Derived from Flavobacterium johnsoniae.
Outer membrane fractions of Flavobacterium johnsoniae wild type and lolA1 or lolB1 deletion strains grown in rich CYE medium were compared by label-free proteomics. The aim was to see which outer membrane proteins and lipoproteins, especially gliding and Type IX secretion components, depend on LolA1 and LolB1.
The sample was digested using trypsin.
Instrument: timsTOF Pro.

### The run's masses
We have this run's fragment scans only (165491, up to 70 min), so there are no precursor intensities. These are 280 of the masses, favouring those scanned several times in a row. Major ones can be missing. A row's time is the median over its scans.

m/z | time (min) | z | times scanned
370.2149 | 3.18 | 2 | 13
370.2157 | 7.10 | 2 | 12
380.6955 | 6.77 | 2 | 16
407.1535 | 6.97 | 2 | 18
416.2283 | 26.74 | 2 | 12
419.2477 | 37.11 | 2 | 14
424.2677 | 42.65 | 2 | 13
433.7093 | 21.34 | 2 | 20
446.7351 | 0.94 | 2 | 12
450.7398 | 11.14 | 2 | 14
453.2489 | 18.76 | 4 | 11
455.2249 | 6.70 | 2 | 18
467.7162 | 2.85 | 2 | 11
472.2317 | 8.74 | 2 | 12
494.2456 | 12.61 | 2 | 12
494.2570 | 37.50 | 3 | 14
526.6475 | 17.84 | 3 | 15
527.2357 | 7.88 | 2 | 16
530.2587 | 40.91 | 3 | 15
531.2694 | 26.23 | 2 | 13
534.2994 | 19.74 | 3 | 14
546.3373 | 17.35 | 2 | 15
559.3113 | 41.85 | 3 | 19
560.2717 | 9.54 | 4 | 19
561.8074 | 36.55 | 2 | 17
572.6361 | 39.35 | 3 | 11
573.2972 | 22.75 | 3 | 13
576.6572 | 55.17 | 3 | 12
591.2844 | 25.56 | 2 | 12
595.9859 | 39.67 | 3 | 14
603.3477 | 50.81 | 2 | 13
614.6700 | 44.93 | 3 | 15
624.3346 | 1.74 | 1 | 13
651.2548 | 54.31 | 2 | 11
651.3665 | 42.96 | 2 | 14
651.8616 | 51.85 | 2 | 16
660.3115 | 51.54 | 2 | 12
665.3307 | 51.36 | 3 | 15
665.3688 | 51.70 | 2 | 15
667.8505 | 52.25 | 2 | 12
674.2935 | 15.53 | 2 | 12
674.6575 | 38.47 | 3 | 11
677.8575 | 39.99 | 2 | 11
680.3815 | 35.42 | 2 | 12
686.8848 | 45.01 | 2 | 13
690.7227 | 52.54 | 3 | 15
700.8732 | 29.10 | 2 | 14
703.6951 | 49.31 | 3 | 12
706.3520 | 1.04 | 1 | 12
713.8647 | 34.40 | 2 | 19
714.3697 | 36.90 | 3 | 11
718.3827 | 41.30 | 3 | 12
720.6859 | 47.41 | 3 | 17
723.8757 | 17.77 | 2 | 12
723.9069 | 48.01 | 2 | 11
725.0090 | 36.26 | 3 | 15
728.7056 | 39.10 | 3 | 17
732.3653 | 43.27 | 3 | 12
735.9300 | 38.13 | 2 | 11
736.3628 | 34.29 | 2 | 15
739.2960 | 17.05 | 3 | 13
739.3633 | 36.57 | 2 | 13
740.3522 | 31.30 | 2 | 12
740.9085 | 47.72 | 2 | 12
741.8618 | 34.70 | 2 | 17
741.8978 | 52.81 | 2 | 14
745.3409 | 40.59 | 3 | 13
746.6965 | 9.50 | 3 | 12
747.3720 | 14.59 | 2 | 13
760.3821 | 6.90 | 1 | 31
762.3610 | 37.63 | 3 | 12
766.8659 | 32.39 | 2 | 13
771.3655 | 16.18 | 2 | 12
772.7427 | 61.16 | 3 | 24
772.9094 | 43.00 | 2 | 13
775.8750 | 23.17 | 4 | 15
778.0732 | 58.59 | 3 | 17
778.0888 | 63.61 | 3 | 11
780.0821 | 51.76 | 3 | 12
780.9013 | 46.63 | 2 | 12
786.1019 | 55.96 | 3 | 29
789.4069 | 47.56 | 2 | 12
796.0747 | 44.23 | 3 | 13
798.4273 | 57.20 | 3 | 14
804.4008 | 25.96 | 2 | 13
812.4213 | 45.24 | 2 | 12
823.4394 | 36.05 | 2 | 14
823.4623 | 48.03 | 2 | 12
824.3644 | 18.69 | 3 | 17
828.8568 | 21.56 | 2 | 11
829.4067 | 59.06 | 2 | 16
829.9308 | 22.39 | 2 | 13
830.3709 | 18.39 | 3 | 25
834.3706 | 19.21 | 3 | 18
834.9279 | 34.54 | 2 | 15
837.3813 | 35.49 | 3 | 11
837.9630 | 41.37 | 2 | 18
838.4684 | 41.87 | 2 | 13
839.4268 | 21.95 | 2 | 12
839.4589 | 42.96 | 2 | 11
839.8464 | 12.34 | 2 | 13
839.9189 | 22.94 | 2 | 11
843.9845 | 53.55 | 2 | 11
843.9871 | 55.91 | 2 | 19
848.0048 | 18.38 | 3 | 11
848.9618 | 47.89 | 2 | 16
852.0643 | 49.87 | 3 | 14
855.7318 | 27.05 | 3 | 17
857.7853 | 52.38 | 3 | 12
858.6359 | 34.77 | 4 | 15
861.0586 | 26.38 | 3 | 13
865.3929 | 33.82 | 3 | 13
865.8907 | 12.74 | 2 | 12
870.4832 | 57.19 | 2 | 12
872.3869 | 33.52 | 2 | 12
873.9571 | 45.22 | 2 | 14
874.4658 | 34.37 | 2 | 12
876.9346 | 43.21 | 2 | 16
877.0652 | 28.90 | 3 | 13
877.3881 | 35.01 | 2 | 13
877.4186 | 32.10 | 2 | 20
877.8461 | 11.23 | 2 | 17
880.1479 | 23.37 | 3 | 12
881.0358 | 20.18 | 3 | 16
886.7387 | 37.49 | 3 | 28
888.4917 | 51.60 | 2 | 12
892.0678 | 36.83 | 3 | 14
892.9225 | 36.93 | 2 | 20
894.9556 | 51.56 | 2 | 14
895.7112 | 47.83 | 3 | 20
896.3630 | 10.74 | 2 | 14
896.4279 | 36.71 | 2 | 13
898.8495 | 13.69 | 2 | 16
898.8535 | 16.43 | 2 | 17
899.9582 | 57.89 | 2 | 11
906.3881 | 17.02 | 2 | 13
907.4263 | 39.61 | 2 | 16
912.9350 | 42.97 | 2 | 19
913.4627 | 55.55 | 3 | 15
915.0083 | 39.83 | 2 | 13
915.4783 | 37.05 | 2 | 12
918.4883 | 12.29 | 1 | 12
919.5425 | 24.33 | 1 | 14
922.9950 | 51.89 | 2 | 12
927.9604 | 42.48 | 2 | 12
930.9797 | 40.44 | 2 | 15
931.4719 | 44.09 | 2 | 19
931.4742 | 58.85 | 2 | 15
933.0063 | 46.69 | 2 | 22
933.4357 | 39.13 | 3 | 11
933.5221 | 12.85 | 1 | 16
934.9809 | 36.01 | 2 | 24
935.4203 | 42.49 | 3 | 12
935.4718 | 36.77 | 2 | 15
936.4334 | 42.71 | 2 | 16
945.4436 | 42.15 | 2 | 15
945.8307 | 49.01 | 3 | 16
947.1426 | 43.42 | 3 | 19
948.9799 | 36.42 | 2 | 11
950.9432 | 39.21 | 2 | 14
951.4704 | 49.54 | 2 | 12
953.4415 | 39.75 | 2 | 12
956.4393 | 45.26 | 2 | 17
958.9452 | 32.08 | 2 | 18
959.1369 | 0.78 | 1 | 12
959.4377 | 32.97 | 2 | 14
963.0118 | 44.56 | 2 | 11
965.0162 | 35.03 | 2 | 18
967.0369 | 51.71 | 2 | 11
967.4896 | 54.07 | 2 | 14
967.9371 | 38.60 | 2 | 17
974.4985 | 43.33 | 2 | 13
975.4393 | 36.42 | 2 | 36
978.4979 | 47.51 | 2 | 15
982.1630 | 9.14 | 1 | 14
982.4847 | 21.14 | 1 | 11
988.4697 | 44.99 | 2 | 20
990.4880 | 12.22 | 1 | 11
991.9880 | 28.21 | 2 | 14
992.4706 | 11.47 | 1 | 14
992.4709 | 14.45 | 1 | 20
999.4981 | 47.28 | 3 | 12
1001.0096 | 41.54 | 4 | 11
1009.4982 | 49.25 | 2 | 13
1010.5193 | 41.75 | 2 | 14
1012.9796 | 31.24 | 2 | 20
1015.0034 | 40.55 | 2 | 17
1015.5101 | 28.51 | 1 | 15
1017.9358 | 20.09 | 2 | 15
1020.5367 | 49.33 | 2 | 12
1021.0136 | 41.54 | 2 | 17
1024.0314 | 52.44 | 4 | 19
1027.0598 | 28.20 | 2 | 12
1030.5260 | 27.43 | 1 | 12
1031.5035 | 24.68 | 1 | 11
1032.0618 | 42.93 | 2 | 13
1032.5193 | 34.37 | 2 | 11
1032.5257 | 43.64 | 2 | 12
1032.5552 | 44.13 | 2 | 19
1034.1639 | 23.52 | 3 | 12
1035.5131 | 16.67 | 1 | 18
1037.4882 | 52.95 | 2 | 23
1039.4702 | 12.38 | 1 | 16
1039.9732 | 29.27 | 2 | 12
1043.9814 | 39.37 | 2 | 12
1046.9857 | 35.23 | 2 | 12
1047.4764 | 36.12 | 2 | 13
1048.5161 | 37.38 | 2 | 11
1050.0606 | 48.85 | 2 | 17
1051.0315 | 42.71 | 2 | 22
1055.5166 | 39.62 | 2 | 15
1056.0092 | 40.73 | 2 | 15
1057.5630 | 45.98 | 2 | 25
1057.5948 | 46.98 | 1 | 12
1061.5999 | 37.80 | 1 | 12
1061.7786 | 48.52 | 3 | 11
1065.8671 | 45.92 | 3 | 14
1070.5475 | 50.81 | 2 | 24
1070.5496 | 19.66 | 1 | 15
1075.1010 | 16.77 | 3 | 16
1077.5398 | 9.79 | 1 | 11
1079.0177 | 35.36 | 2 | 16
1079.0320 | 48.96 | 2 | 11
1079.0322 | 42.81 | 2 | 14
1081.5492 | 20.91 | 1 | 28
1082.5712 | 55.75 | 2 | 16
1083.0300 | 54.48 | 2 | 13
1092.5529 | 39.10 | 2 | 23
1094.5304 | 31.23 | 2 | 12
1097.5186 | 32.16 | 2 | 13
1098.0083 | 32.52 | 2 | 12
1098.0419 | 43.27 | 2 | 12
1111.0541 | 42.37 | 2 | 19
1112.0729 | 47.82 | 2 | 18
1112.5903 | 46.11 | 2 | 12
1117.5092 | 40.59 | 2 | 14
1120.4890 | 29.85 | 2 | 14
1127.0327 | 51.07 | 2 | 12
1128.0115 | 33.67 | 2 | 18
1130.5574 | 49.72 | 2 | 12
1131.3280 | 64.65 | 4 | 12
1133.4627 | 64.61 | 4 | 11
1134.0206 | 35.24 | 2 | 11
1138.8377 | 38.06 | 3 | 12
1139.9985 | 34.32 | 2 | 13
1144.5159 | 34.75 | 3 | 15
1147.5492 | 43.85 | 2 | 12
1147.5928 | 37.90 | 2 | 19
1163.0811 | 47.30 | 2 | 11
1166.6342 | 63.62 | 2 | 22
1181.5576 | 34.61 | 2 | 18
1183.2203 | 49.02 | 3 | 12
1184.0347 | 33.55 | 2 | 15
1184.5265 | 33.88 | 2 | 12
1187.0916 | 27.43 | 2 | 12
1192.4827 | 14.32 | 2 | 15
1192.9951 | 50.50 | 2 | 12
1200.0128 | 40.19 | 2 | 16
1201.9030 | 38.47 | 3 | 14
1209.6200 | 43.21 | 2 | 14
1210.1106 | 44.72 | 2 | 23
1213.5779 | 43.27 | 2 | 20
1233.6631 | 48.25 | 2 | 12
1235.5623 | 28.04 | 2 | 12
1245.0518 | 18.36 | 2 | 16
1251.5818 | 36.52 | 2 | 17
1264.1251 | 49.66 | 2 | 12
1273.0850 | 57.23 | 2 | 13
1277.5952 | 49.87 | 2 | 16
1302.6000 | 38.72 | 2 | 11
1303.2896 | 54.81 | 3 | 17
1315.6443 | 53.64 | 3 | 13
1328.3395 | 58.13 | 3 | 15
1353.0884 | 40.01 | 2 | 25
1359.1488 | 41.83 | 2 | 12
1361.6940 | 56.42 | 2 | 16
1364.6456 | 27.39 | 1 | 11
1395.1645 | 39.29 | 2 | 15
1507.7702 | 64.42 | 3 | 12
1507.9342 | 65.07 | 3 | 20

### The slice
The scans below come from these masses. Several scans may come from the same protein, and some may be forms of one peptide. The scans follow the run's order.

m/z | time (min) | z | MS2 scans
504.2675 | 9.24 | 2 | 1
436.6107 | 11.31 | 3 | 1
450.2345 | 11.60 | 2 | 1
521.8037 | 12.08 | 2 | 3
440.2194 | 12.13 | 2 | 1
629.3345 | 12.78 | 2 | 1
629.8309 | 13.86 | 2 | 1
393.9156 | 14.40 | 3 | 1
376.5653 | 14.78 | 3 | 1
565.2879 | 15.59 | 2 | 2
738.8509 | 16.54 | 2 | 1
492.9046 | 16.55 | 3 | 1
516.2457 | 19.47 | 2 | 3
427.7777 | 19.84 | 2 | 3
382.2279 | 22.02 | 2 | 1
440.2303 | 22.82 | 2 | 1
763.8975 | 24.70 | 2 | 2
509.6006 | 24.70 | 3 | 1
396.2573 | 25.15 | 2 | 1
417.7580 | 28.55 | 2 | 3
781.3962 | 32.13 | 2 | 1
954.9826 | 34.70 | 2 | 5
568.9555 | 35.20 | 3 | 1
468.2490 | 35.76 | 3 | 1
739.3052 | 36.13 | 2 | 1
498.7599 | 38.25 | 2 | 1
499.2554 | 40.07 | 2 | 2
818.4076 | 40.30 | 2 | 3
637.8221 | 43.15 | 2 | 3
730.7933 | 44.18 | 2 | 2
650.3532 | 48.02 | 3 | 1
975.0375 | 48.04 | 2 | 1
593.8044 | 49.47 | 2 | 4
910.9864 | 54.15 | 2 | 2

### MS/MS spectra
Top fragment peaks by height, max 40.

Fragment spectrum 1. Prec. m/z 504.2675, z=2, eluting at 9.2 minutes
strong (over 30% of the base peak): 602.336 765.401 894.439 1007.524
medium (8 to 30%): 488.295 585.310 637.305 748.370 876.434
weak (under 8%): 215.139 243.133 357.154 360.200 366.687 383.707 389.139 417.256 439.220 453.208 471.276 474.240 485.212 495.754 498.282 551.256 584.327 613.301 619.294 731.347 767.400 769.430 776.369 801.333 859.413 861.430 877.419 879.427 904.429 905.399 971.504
Matched peaks:
417.256: y3 +NRK
488.295: y4 +A
602.336: y5 +N
765.401: y6 +Y
894.439: y7 +E
243.133: b2 +LE
861.430: b7
585.310: y5-NH3
748.370: y6-NH3
876.434: y7-H2O
877.419: y7-NH3
215.139: a2
495.754: prec-NH3(2+)
1007.524: prec
Peptide call: LEYNANRK
Confidence in the match: very high, 99%

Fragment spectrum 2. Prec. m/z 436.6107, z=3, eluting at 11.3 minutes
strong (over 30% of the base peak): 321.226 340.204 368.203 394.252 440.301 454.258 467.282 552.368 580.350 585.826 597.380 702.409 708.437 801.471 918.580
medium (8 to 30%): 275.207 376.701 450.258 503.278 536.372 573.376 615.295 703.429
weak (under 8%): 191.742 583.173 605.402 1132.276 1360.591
Matched peaks:
275.207: y2 +KK
368.203: b4
580.350: b6 +VI
918.580: b9 +KPI
394.252: b8-H2O(2+)
Peptide call: GRPGVIKPIDKK
Confidence in the match: high, 90%

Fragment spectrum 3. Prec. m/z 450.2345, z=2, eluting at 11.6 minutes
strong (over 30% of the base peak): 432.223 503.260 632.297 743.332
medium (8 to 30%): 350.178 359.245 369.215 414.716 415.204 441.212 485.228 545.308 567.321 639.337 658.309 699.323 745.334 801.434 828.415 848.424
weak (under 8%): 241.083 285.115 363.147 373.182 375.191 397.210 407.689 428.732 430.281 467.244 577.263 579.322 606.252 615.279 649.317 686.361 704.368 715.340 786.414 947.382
Matched peaks:
432.223: y4
503.260: y5 +A
632.297: y6 +E
715.340: y7 +T[Dehydrated]
414.716: y8(2+) +L
397.210: b4
615.279: y6-NH3
369.215: a4
Peptide call: ALT[Dehydrated]EAGAER
Confidence in the match: high, 90%

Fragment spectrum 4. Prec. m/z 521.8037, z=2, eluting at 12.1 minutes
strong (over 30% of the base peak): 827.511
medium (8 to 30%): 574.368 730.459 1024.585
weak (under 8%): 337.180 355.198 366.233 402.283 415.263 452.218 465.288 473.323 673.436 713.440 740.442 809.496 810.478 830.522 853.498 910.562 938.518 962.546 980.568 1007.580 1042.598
Matched peaks:
402.283: y3 +VKR
473.323: y4 +A
574.368: y5 +T
673.436: y6 +V
730.459: y7 +G
827.511: y8 +P
809.496: y8-H2O
810.478: y8-NH3
452.218: b5-NH3
1042.598: prec
355.198: TPGV internal
Peptide call: NTPGVTAVKR
Confidence in the match: very high, 99%

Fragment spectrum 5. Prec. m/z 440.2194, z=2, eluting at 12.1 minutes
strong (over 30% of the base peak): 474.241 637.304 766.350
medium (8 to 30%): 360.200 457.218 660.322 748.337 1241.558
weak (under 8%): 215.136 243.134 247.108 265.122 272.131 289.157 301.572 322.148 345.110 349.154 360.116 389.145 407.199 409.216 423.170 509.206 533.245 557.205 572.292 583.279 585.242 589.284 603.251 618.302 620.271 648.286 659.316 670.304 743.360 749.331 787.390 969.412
Against scan 1, this peptide measures about 128.10 Da lighter. Shared peaks include that scan's b2. Moved by the same mass: that scan's y3 to 289.157 (y2 here), y4 to 360.200 (y3 here), y5 to 474.241 (y4 here), y6 to 637.304 (y5 here), y7 to 766.350 (y6 here).
Matched peaks:
289.157: y2 +NR
360.200: y3 +A
474.241: y4 +N
637.304: y5 +Y
766.350: y6 +E
243.134: b2 +LE
272.131: y2-NH3
457.218: y4-NH3
620.271: y5-NH3
748.337: y6-H2O
749.331: y6-NH3
215.136: a2
Peptide call: LEYNANR
Confidence in the match: very high, 99%

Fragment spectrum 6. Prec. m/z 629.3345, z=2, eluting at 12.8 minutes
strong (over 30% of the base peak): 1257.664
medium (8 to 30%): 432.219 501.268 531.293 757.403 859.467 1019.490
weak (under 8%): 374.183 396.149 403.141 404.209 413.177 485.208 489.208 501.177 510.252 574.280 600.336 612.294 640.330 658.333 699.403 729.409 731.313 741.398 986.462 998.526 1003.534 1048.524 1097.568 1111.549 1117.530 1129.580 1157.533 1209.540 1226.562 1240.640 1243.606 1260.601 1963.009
Matched peaks:
404.209: y3 +QEK
501.268: y4 +P
600.336: y5 +V
699.403: y6 +V
998.526: y9 +NGQ
1129.580: y10 +M
374.183: b3 +KMN
658.333: b6 +GQV
757.403: b7 +V
1111.549: b10 +PQE
640.330: b6-H2O
729.409: a7
1257.664: prec
Peptide call: KMNGQVVPQEK
Confidence in the match: very high, 99%

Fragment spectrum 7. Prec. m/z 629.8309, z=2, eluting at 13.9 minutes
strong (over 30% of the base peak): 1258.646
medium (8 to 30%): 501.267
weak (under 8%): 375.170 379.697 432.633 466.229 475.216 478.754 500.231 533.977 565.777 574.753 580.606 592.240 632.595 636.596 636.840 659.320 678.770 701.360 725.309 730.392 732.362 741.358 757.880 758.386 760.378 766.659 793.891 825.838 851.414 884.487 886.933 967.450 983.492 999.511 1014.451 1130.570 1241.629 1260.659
Against scan 6, the neutral mass is about 0.99 Da heavier. The peaks in common include scan 6's y4. Moved by the same mass: that scan's b3 to 375.170, b6 to 659.320, b7 to 758.386, y9 to 999.511.
Matched peaks:
501.267: y4
884.487: y8
999.511: y9 +N[Deamidated]
565.777: y10(2+) +M
375.170: b3 +KMN[Deamidated]
659.320: b6 +GQV
758.386: b7 +V
379.697: b7(2+)
983.492: b9 +PQ
741.358: b7-NH3
730.392: a7
1258.646: prec
Peptide call: KMN[Deamidated]GQVVPQEK
Confidence in the match: very high, 99%

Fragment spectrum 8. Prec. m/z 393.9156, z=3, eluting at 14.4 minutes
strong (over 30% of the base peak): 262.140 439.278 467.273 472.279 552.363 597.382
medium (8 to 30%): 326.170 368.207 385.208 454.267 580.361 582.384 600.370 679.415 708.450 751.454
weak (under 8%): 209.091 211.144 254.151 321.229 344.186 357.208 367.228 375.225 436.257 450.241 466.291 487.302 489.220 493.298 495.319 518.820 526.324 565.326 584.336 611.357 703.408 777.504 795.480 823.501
Matched peaks:
262.140: y2 +DK
375.225: y3 +I
472.279: y4 +P
600.370: y5 +K
368.207: b4
467.273: b5 +V
580.361: b6 +I
708.450: b7 +K
357.208: y3-H2O
454.267: y4-H2O
450.241: b5-NH3
439.278: a5
552.363: a6
211.144: PI internal
254.151: PGV internal
326.170: PID internal
Peptide call: GRPGVIKPIDK
Confidence in the match: very high, 99%

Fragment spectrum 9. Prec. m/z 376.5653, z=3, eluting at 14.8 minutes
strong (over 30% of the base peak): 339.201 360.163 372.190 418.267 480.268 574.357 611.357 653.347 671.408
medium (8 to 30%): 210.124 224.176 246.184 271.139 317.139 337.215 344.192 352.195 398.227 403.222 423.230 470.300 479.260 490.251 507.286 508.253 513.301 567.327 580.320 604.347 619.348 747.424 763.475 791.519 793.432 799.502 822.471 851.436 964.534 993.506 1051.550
Matched peaks:
246.184: y2 +VK
418.267: y4 +TA
574.357: y6 +GV
671.408: y7 +P
611.357: b6
224.176: b2-H2O
339.201: b3-NH3
964.534: b10-NH3
344.192: KNT internal
Peptide call: LKNTPGVTAVK
Confidence in the match: very high, 99%

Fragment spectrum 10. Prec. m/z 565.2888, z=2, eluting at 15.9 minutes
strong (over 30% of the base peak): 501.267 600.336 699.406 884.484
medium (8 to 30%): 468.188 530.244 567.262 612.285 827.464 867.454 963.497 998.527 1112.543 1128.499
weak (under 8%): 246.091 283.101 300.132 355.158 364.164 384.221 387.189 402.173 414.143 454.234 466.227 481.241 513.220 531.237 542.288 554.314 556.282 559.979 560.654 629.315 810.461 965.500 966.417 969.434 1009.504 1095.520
Relative to scan 6, this peptide measures about 128.09 Da lighter. Recurring here: that scan's y4, y5, y6 and y9. Shifted by that mass: that scan's b3 to 246.091 (b2 here), b6 to 530.244 (b5 here).
Matched peaks:
501.267: y4
600.336: y5 +V
699.406: y6 +V
827.464: y7 +Q
884.484: y8 +G
998.527: y9 +N
246.091: b2 +MN
530.244: b5 +GQV
387.189: y3-NH3
867.454: y8-NH3
414.143: b4-NH3
612.285: b6-NH3
556.282: prec-H2O(2+)
300.132: NGQ internal
Peptide call: MNGQVVPQEK
Confidence in the match: very high, 99%

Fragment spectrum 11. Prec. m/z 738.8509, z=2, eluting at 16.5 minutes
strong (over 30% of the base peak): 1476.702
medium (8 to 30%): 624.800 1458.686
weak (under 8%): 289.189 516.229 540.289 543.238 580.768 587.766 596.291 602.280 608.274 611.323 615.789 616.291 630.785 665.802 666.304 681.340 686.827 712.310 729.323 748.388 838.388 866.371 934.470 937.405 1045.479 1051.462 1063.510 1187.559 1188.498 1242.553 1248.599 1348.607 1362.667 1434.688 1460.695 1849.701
Matched peaks:
289.189: y3 +AAK
540.289: y5 +NH
611.323: y6 +A
748.388: y7 +H
934.470: y8 +W
1063.510: y9 +E
596.291: y10(2+) +Q
1248.599: y11 +G
624.800: y11(2+)
681.340: y12(2+) +L
543.238: b5
729.323: b6 +W
866.371: b7 +H
937.405: b8 +A
1051.462: b9 +N
1188.498: b10 +H
665.802: b12(2+) +AA
1045.479: y9-H2O
587.766: y10-NH3(2+)
615.789: y11-H2O(2+)
616.291: y11-NH3(2+)
1242.553: b11-NH3
838.388: a7
1476.702: prec
Peptide call: DLGQEWHANHAAK
Confidence in the match: very high, 99%

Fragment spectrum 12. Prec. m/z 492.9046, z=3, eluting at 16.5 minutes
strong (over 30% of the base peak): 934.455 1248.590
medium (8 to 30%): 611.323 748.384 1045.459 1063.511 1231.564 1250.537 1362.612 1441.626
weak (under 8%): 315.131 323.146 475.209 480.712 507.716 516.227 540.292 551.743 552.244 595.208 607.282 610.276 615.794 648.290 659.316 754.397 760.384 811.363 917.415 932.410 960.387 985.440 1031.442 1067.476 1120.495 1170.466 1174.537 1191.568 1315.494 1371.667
The same neutral mass as scan 11, in a different charge state and at about the same time. Shared peaks include scan 11's y5, y6, y7, y8, y9 and y11.
Matched peaks:
540.292: y5
611.323: y6 +A
748.384: y7 +H
934.455: y8 +W
1063.511: y9 +E
1191.568: y10 +Q
1248.590: y11 +G
1174.537: y10-NH3
1231.564: y11-NH3
615.794: y11-H2O(2+)
315.131: GQE internal
323.146: HAN internal
Peptide call: DLGQEWHANHAAK
Confidence in the match: very high, 99%

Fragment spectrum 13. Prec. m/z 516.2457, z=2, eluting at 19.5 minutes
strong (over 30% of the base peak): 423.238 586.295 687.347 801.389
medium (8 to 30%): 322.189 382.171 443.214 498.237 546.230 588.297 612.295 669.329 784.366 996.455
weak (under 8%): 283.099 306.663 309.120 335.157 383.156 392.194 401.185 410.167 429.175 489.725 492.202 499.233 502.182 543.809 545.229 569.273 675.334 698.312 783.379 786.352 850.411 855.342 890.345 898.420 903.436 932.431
Matched peaks:
322.189: y2 +FR
423.238: y3 +T
586.295: y4 +Y
687.347: y5 +T
801.389: y6 +N
569.273: y4-NH3
669.329: y5-H2O
783.379: y6-H2O
784.366: y6-NH3
392.194: y6-H2O(2+)
443.214: y7-NH3(2+)
Peptide call: ETNTYTFR
Confidence in the match: very high, 99%

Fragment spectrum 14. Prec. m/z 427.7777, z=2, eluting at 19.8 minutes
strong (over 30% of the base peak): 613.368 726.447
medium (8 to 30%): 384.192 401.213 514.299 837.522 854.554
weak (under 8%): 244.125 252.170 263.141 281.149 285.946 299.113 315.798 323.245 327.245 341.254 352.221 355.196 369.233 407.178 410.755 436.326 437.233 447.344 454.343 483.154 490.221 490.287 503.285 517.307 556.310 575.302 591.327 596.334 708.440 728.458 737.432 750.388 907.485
Matched peaks:
401.213: y3 +PER
514.299: y4 +L
613.368: y5 +V
726.447: y6 +L
341.254: b3 +KLV
454.343: b4 +L
384.192: y3-NH3
596.334: y5-NH3
708.440: y6-H2O
323.245: b3-H2O
436.326: b4-H2O
Peptide call: KLVLPER
Confidence in the match: very high, 99%

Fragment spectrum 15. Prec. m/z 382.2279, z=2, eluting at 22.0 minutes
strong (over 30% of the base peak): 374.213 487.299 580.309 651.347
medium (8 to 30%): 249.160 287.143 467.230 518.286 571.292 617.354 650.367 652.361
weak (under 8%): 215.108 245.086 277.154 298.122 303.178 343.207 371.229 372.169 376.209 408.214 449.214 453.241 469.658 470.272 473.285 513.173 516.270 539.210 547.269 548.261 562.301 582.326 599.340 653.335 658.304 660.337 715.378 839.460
Matched peaks:
303.178: y3 +AGR
374.213: y4 +A
487.299: y5 +L
650.367: y6 +Y
277.154: b2 +LY
470.272: y5-NH3
249.160: a2
Peptide call: LYLAAGR
Confidence in the match: very high, 99%

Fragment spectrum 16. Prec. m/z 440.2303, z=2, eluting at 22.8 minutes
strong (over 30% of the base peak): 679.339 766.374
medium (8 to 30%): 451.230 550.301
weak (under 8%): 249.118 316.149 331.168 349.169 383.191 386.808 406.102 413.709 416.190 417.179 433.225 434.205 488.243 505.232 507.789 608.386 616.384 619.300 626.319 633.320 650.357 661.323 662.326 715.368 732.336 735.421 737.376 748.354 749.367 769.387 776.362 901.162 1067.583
Matched peaks:
451.230: y3 +FER
550.301: y4 +V
679.339: y5 +E
766.374: y6 +S
433.225: y3-H2O
434.205: y3-NH3
661.323: y5-H2O
662.326: y5-NH3
331.168: y5-H2O(2+)
748.354: y6-H2O
316.149: SEV internal
505.232: EVFE internal
Peptide call: ISEVFER
Confidence in the match: very high, 99%

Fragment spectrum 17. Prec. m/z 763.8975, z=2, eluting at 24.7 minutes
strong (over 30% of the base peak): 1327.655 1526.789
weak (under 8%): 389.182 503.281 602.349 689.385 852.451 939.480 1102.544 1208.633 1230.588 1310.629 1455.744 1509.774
Matched peaks:
503.281: y5
602.349: y6 +V
689.385: y7 +S
852.451: y8 +Y
939.480: y9 +S
1102.544: y10 +Y
1230.588: y11 +Q
1327.655: y12 +P
1455.744: y13 +K
1208.633: b11
1310.629: y12-NH3
1526.789: prec
389.182: PQY internal
Peptide call: AKPQYSYSVALDGK
Confidence in the match: very high, 99%

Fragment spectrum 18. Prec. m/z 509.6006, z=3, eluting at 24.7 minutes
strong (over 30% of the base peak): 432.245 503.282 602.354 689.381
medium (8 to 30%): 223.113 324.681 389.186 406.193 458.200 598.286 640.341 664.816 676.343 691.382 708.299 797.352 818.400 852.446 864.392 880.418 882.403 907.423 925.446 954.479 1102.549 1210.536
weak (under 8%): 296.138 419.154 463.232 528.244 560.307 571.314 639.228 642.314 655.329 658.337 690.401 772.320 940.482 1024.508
Same neutral mass as scan 17, at another charge and at about the same time. Shared peaks include that scan's y5, y6, y7, y8 and y10.
Matched peaks:
432.245: y4
503.282: y5 +A
602.354: y6 +V
689.381: y7 +S
852.446: y8 +Y
1102.549: y10 +YS
925.446: b8
463.232: b8(2+)
1024.508: b9 +V
655.329: y12-H2O(2+)
907.423: b8-H2O
Peptide call: AKPQYSYSVALDGK
Confidence in the match: high, 90%

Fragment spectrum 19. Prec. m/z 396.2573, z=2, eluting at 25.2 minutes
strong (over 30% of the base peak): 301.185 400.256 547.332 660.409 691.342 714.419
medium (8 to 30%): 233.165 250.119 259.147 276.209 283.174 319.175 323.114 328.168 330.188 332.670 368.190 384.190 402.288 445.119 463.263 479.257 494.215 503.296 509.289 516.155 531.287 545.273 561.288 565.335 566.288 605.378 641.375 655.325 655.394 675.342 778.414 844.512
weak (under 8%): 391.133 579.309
Matched peaks: none made
Peptide call: unidentified

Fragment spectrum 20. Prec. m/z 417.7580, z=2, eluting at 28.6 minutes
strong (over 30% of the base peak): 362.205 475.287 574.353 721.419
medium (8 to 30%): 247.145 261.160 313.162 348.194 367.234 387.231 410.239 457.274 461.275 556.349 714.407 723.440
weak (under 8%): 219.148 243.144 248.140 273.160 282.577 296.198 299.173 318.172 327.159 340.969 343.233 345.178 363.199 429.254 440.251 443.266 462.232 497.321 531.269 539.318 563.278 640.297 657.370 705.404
Matched peaks:
362.205: y3 +TNK
475.287: y4 +I
721.419: y6 +FV
261.160: b2 +IF
574.353: b5 +VIT
243.144: y2-H2O
345.178: y3-NH3
457.274: y4-H2O
556.349: b5-H2O
219.148: FV-CO internal
247.145: FV internal
461.275: FVIT internal
Peptide call: IFVITNK
Confidence in the match: very high, 99%

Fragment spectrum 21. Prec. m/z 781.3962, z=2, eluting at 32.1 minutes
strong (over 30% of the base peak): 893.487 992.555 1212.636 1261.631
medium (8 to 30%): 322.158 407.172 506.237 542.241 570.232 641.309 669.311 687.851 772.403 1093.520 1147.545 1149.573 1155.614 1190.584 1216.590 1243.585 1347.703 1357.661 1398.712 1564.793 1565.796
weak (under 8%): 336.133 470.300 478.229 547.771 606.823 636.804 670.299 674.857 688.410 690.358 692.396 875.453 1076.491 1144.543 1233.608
Matched peaks:
893.487: y8
992.555: y9 +V
1155.614: y10 +Y
1212.636: y11 +G
606.823: y11(2+)
1398.712: y12 +W
407.172: b3 +YWG
570.232: b4 +Y
669.311: b5 +V
322.158: a2
542.241: a4
641.309: a5
506.237: WGYV internal
690.358: PENHIV internal
Peptide call: YWGYVPENHIVGK
Confidence in the match: high, 90%

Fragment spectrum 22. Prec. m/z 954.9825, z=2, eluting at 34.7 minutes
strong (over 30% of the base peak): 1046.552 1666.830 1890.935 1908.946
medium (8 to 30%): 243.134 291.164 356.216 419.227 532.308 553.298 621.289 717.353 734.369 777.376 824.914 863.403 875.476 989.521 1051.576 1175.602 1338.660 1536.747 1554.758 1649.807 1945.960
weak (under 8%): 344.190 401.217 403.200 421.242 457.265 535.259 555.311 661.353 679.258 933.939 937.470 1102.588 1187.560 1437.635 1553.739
Matched peaks:
291.164: y3 +GSK
419.227: y4 +Q
532.308: y5 +L
661.353: y6 +E
875.476: y8 +TL
989.521: y9 +N
1046.552: y10 +G
1175.602: y11 +E
1338.660: y12 +Y
1553.739: y14 +TN
777.376: y14(2+)
1666.830: y15 +I
243.134: b2 +EI
356.216: b3 +I
457.265: b4 +T
734.369: b6 +NY
863.403: b7 +E
401.217: y4-H2O
1536.747: y14-NH3
1649.807: y15-NH3
824.914: y15-H2O(2+)
553.298: b5-H2O
717.353: b6-NH3
1908.946: prec
Peptide call: EIITNYEGNTLELQGSK
Confidence in the match: very high, 99%

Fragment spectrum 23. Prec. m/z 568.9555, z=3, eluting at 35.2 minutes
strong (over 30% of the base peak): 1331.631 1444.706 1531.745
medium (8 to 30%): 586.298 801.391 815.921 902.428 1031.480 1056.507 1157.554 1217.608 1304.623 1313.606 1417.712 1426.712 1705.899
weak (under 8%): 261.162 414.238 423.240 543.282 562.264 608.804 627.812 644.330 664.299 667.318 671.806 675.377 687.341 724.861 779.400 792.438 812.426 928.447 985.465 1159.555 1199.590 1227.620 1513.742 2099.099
Compared with scan 13, the neutral mass is about 673.37 Da heavier. Shared peaks include scan 13's y3, y4, y5 and y6.
Matched peaks:
423.240: y3 +TFR
586.298: y4 +Y
687.341: y5 +T
801.391: y6 +N
902.428: y7 +T
1031.480: y8 +E
1159.555: y9 +K
608.804: y10(2+) +G
1331.631: y11 +N[Deamidated]
1444.706: y12 +I
779.400: y13(2+) +L
261.162: b2 +FL
1199.590: y10-NH3
1313.606: y11-H2O
1426.712: y12-H2O
1513.742: b13-NH3
414.238: IN[Deamidated]GK internal
Peptide call: FLIN[Deamidated]GKETNTYTFR
Confidence in the match: very high, 98%

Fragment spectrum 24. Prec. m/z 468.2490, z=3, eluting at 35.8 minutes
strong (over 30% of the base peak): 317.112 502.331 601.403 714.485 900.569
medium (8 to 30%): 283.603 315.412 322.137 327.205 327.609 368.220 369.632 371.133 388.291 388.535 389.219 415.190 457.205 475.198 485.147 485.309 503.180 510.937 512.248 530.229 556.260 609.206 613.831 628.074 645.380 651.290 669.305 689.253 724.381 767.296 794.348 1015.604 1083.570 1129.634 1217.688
Matched peaks:
388.291: y3 +LKK
502.331: y4 +N
601.403: y5 +V
714.485: y6 +L
900.569: y7 +W
1015.604: y8 +D
1129.634: y9 +N
503.180: b5
689.253: b6 +W
485.309: y4-NH3
327.205: LVN internal
Peptide call: DASNDWLVNLKK
Confidence in the match: very high, 99%

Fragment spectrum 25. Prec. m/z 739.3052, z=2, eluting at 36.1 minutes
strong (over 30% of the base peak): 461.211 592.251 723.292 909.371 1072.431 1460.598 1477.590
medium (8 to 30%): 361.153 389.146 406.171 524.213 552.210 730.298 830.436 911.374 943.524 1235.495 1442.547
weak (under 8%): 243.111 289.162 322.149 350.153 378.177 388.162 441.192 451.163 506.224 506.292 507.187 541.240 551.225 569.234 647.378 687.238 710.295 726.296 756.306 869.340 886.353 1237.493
Matched peaks:
289.162: y2 +NR
461.211: y4 +GD
592.251: y5 +M
723.292: y6 +M
909.371: y7 +W
1072.431: y8 +Y
1235.495: y9 +Y
243.111: b2 +QN
406.171: b3 +Y
569.234: b4 +Y
886.353: b6 +WM
388.162: b3-H2O
389.146: b3-NH3
551.225: b4-H2O
552.210: b4-NH3
869.340: b6-NH3
378.177: a3
541.240: a4
730.298: prec-H2O(2+)
1477.590: prec
350.153: YW internal
Peptide call: QNYYWMMGDNR
Confidence in the match: very high, 99%

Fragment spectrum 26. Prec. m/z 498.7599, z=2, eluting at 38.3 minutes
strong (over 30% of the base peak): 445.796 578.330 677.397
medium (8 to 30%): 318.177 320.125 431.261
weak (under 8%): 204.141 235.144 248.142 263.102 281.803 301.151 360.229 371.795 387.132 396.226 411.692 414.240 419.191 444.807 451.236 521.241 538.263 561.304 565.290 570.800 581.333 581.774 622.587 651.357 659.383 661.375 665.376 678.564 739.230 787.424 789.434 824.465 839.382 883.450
Matched peaks:
318.177: y3 +NGK
431.261: y4 +I
578.330: y5 +F
677.397: y6 +V
824.465: y7 +F
320.125: b3 +DGF
419.191: b4 +V
301.151: y3-NH3
561.304: y5-NH3
360.229: VFI internal
451.236: GFVF internal
Peptide call: DGFVFINGK
Confidence in the match: very high, 99%

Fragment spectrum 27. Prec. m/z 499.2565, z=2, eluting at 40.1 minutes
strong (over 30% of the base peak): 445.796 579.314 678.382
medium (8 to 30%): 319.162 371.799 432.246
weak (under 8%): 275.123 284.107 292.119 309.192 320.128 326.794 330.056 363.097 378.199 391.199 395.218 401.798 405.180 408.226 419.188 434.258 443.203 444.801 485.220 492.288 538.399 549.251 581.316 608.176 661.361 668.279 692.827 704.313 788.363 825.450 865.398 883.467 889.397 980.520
Against scan 26, the neutral mass is about 0.99 Da heavier. Shared peaks include that scan's b3 and b4. Moved by the same mass: scan 26's y3 to 319.162, y4 to 432.246, y5 to 579.314, y6 to 678.382, y7 to 825.450.
Matched peaks:
319.162: y3 +N[Deamidated]GK
432.246: y4 +I
579.314: y5 +F
678.382: y6 +V
825.450: y7 +F
320.128: b3 +DGF
419.188: b4 +V
661.361: y6-NH3
391.199: a4
Peptide call: DGFVFIN[Deamidated]GK
Confidence in the match: high, 95%

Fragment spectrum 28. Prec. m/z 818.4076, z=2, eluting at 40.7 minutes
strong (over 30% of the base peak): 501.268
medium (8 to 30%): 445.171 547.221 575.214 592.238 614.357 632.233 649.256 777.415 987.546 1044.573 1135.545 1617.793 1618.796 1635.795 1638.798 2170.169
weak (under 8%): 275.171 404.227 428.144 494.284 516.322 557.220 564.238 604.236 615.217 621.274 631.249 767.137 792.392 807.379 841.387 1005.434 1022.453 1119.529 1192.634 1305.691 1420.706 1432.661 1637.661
Matched peaks:
275.171: y3 +AGK
501.268: y5 +PE
614.357: y6 +I
777.415: y7 +Y
987.546: y9 +PI
494.284: y9(2+)
1044.573: y10 +G
1305.691: y12 +NF
1420.706: y13 +D
445.171: b4
592.238: b5 +F
649.256: b6 +G
1022.453: b9 +PIY
1135.545: b10 +I
1432.661: b13 +PEA
428.144: b4-NH3
575.214: b5-NH3
631.249: b6-H2O
632.233: b6-NH3
841.387: b8-H2O
1005.434: b9-NH3
564.238: a5
1635.795: prec
Peptide call: SQDNFGPIYIPEAGK
Confidence in the match: very high, 99%

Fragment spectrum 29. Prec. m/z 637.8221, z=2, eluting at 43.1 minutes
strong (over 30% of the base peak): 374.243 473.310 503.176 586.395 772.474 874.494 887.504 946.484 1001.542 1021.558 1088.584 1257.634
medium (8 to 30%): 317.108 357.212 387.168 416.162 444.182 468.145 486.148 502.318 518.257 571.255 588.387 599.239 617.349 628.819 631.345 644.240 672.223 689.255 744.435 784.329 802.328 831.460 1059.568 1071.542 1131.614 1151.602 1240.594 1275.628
Against scan 24, this peptide measures about 128.10 Da lighter. The peaks in common include that scan's b5 and b6. Moved by the same mass: scan 24's y4 to 374.243 (y3 here), y5 to 473.310 (y4 here), y6 to 586.395 (y5 here), y7 to 772.474 (y6 here), y8 to 887.504 (y7 here).
Matched peaks:
374.243: y3 +NLK
473.310: y4 +V
586.395: y5 +L
772.474: y6 +W
887.504: y7 +D
1001.542: y8 +N
1088.584: y9 +S
503.176: b5
689.255: b6 +W
357.212: y3-NH3
1071.542: y9-NH3
486.148: b5-NH3
672.223: b6-NH3
784.329: b7-H2O
628.819: prec-H2O(2+)
317.108: SND internal
Peptide call: DASNDWLVNLK
Confidence in the match: very high, 99%

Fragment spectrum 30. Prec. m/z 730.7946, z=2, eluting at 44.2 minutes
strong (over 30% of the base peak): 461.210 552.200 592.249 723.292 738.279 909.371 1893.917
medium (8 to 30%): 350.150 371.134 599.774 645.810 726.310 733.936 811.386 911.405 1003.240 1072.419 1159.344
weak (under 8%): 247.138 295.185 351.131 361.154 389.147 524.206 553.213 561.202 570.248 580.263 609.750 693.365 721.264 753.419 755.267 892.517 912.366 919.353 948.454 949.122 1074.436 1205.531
Against scan 25, the neutral mass is about 17.02 Da lighter. Shared peaks include scan 25's y4, y5, y6, y7 and y8. Shifted by that mass: that scan's b3 to 389.147, b4 to 552.200.
Matched peaks:
461.210: y4
592.249: y5 +M
723.292: y6 +M
909.371: y7 +W
1072.419: y8 +Y
389.147: b3 +[Gln->pyro-Glu]-QNY
552.200: b4 +Y
738.279: b5 +W
609.750: y9-NH3(2+)
371.134: b3-H2O
721.264: b5-NH3
361.154: a3
350.150: YW internal
Peptide call: [Gln->pyro-Glu]-QNYYWMMGDNR
Confidence in the match: very high, 99%

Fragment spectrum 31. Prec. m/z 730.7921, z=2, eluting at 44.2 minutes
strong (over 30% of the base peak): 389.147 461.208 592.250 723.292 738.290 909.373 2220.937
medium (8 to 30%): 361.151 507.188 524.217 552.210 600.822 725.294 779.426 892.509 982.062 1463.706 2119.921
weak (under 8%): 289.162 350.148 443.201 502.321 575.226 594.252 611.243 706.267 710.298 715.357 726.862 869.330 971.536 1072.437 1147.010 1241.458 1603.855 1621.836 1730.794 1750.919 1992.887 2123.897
The same precursor as scan 30 and at about the same time. The peaks in common include scan 30's b3, b4, b5, y4, y5, y6, y7 and y8.
Matched peaks:
289.162: y2 +NR
461.208: y4 +GD
592.250: y5 +M
723.292: y6 +M
909.373: y7 +W
1072.437: y8 +Y
389.147: b3 +[Gln->pyro-Glu]-QNY
552.210: b4 +Y
738.290: b5 +W
869.330: b6 +M
443.201: y4-H2O
575.226: y5-NH3
706.267: y6-NH3
361.151: a3
524.217: a4
710.298: a5
350.148: YW internal
Peptide call: [Gln->pyro-Glu]-QNYYWMMGDNR
Confidence in the match: very high, 99%

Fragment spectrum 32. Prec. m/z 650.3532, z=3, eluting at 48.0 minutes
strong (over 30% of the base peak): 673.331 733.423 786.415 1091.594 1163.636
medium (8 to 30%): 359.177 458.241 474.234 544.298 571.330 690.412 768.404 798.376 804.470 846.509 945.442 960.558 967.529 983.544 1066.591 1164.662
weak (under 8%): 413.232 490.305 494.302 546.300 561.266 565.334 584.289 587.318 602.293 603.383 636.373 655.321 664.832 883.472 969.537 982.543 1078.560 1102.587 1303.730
Matched peaks:
490.305: y4
603.383: y5 +I
690.412: y6 +S
804.470: y7 +N
967.529: y8 +Y
1066.591: y9 +V
1163.636: y10 +P
602.293: b5
673.331: b6 +A
786.415: b7 +I
883.472: b8 +P
982.543: b9 +V
584.289: b5-H2O
655.321: b6-H2O
768.404: b7-H2O
664.832: b12-H2O(2+)
474.234: PVYN internal
561.266: PVYNS internal
Peptide call: KSWEAAIPVYNSIVLMK
Confidence in the match: very high, 99%

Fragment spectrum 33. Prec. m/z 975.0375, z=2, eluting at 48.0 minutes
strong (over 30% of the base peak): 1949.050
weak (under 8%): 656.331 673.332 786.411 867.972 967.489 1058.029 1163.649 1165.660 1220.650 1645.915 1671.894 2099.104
The same neutral mass as scan 32, at another charge and at about the same time. Shared peaks include scan 32's b6, b7 and y10.
Matched peaks:
1163.649: y10
673.332: b6
786.411: b7 +I
1671.894: b15
1949.050: prec
Peptide call: KSWEAAIPVYNSIVLMK
Confidence in the match: low, 60%

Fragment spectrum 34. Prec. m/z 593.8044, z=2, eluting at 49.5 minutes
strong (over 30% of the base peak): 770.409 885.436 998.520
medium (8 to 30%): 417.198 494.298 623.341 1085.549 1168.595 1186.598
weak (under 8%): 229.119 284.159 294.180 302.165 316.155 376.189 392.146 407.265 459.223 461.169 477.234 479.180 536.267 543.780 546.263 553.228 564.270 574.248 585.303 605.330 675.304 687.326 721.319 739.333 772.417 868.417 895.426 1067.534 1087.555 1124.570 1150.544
Matched peaks:
294.180: y2 +FK
407.265: y3 +L
494.298: y4 +S
623.341: y5 +E
770.409: y6 +F
885.436: y7 +D
998.520: y8 +I
1085.549: y9 +S
417.198: b4
564.270: b5 +F
605.330: y5-H2O
868.417: y7-NH3
1067.534: y9-H2O
284.159: b3-H2O
675.304: b6-H2O
1186.598: prec
229.119: ID internal
376.189: IDF internal
392.146: DFE internal
477.234: FESL internal
479.180: DFES internal
Peptide call: TSIDFESLFK
Confidence in the match: very high, 99%

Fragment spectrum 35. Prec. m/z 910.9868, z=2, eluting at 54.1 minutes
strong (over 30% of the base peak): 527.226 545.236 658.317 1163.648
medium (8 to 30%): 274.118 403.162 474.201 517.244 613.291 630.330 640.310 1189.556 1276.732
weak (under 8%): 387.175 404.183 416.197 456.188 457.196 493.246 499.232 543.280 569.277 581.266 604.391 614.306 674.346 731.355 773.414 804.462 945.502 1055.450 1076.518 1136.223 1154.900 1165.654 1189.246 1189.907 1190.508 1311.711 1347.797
Matched peaks:
804.462: y7
1163.648: y10 +PVY
1276.732: y11 +I
274.118: b2 +SW
403.162: b3 +E
474.201: b4 +A
545.236: b5 +A
658.317: b6 +I
456.188: b4-H2O
527.226: b5-H2O
640.310: b6-H2O
517.244: a5
674.346: PVYNSI internal
Peptide call: SWEAAIPVYNSIVLMK
Confidence in the match: high, 90%

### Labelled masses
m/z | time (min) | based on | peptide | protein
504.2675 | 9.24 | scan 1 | LEYNANRK | Signal peptidase I (A5FNI1)
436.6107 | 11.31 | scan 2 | GRPGVIKPIDKK | Signal peptidase I (A5FNI1)
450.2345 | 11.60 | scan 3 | ALT[Dehydrated]EAGAER | Signal peptidase I (A5FNI1)
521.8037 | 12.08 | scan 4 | NTPGVTAVKR | Signal peptidase I (A5FNI1)
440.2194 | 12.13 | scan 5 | LEYNANR | Signal peptidase I (A5FNI1)
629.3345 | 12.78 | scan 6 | KMNGQVVPQEK | Nitroreductase (A0A1M5UNL2)
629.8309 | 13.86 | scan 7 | KMN[Deamidated]GQVVPQEK | Nitroreductase (A0A1M5UNL2)
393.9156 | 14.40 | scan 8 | GRPGVIKPIDK | Signal peptidase I (A5FNI1)
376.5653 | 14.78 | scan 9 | LKNTPGVTAVK | Signal peptidase I (A5FNI1)
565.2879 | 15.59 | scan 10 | MNGQVVPQEK | Nitroreductase (A0A1M5UNL2)
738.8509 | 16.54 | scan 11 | DLGQEWHANHAAK | Nitroreductase (A0A1M5UNL2)
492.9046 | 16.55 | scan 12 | DLGQEWHANHAAK | Nitroreductase (A0A1M5UNL2)
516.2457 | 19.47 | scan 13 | ETNTYTFR | Signal peptidase I (A5FNI1)
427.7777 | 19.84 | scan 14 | KLVLPER | Signal peptidase I (A5FNI1)
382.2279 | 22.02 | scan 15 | LYLAAGR | Signal peptidase I (A5FNI1)
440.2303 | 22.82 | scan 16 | ISEVFER | Nitroreductase (A0A1M5UNL2)
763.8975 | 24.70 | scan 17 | AKPQYSYSVALDGK | Signal peptidase I (A5FNI1)
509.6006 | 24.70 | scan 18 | AKPQYSYSVALDGK | Signal peptidase I (A5FNI1)
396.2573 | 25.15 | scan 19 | unknown | -
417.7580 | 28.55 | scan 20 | IFVITNK | Nitroreductase (A0A1M5UNL2)
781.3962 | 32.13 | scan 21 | YWGYVPENHIVGK | Signal peptidase I (A5FNI1)
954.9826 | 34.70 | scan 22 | EIITNYEGNTLELQGSK | Signal peptidase I (A5FNI1)
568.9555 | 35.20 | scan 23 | FLIN[Deamidated]GKETNTYTFR | Signal peptidase I (A5FNI1)
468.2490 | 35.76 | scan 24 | DASNDWLVNLKK | Nitroreductase (A0A1M5UNL2)
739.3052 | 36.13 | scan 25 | QNYYWMMGDNR | Signal peptidase I (A5FNI1)
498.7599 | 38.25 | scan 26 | DGFVFINGK | Signal peptidase I (A5FNI1)
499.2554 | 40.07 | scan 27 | DGFVFIN[Deamidated]GK | Signal peptidase I (A5FNI1)
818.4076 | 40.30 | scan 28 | SQDNFGPIYIPEAGK | Signal peptidase I (A5FNI1)
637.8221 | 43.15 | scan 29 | DASNDWLVNLK | Nitroreductase (A0A1M5UNL2)
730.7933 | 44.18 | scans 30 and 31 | [Gln->pyro-Glu]-QNYYWMMGDNR | Signal peptidase I (A5FNI1)
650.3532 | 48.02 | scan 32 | KSWEAAIPVYNSIVLMK | Signal peptidase I (A5FNI1)
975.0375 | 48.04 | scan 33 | KSWEAAIPVYNSIVLMK (uncertain) | Signal peptidase I (A5FNI1), if the peptide is right
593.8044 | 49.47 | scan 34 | TSIDFESLFK | Signal peptidase I (A5FNI1)
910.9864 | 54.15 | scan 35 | SWEAAIPVYNSIVLMK | Signal peptidase I (A5FNI1)

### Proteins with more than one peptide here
- Scans 1, 2, 3, 4, 5, 8, 9, 13, 14, 15, 17, 18, 21, 22, 23, 25, 26, 27, 28, 30, 31, 32, 34 and 35: 20 peptides of Signal peptidase I (Fjoh_0206, A5FNI1). These scans cover residues 24-47, 108-115, 237-248, 267-306, 328-348, 366-380, 394-435 and 443-455 of its 517 residues. Scan 33 may belong here too.
- Scans 6, 7, 10, 11, 12, 16, 20, 24 and 29: 7 peptides of Nitroreductase (SAMN05444388_11470, A0A1M5UNL2). These scans cover residues 15-25, 47-53, 89-95, 120-132 and 186-197 of its 210 residues.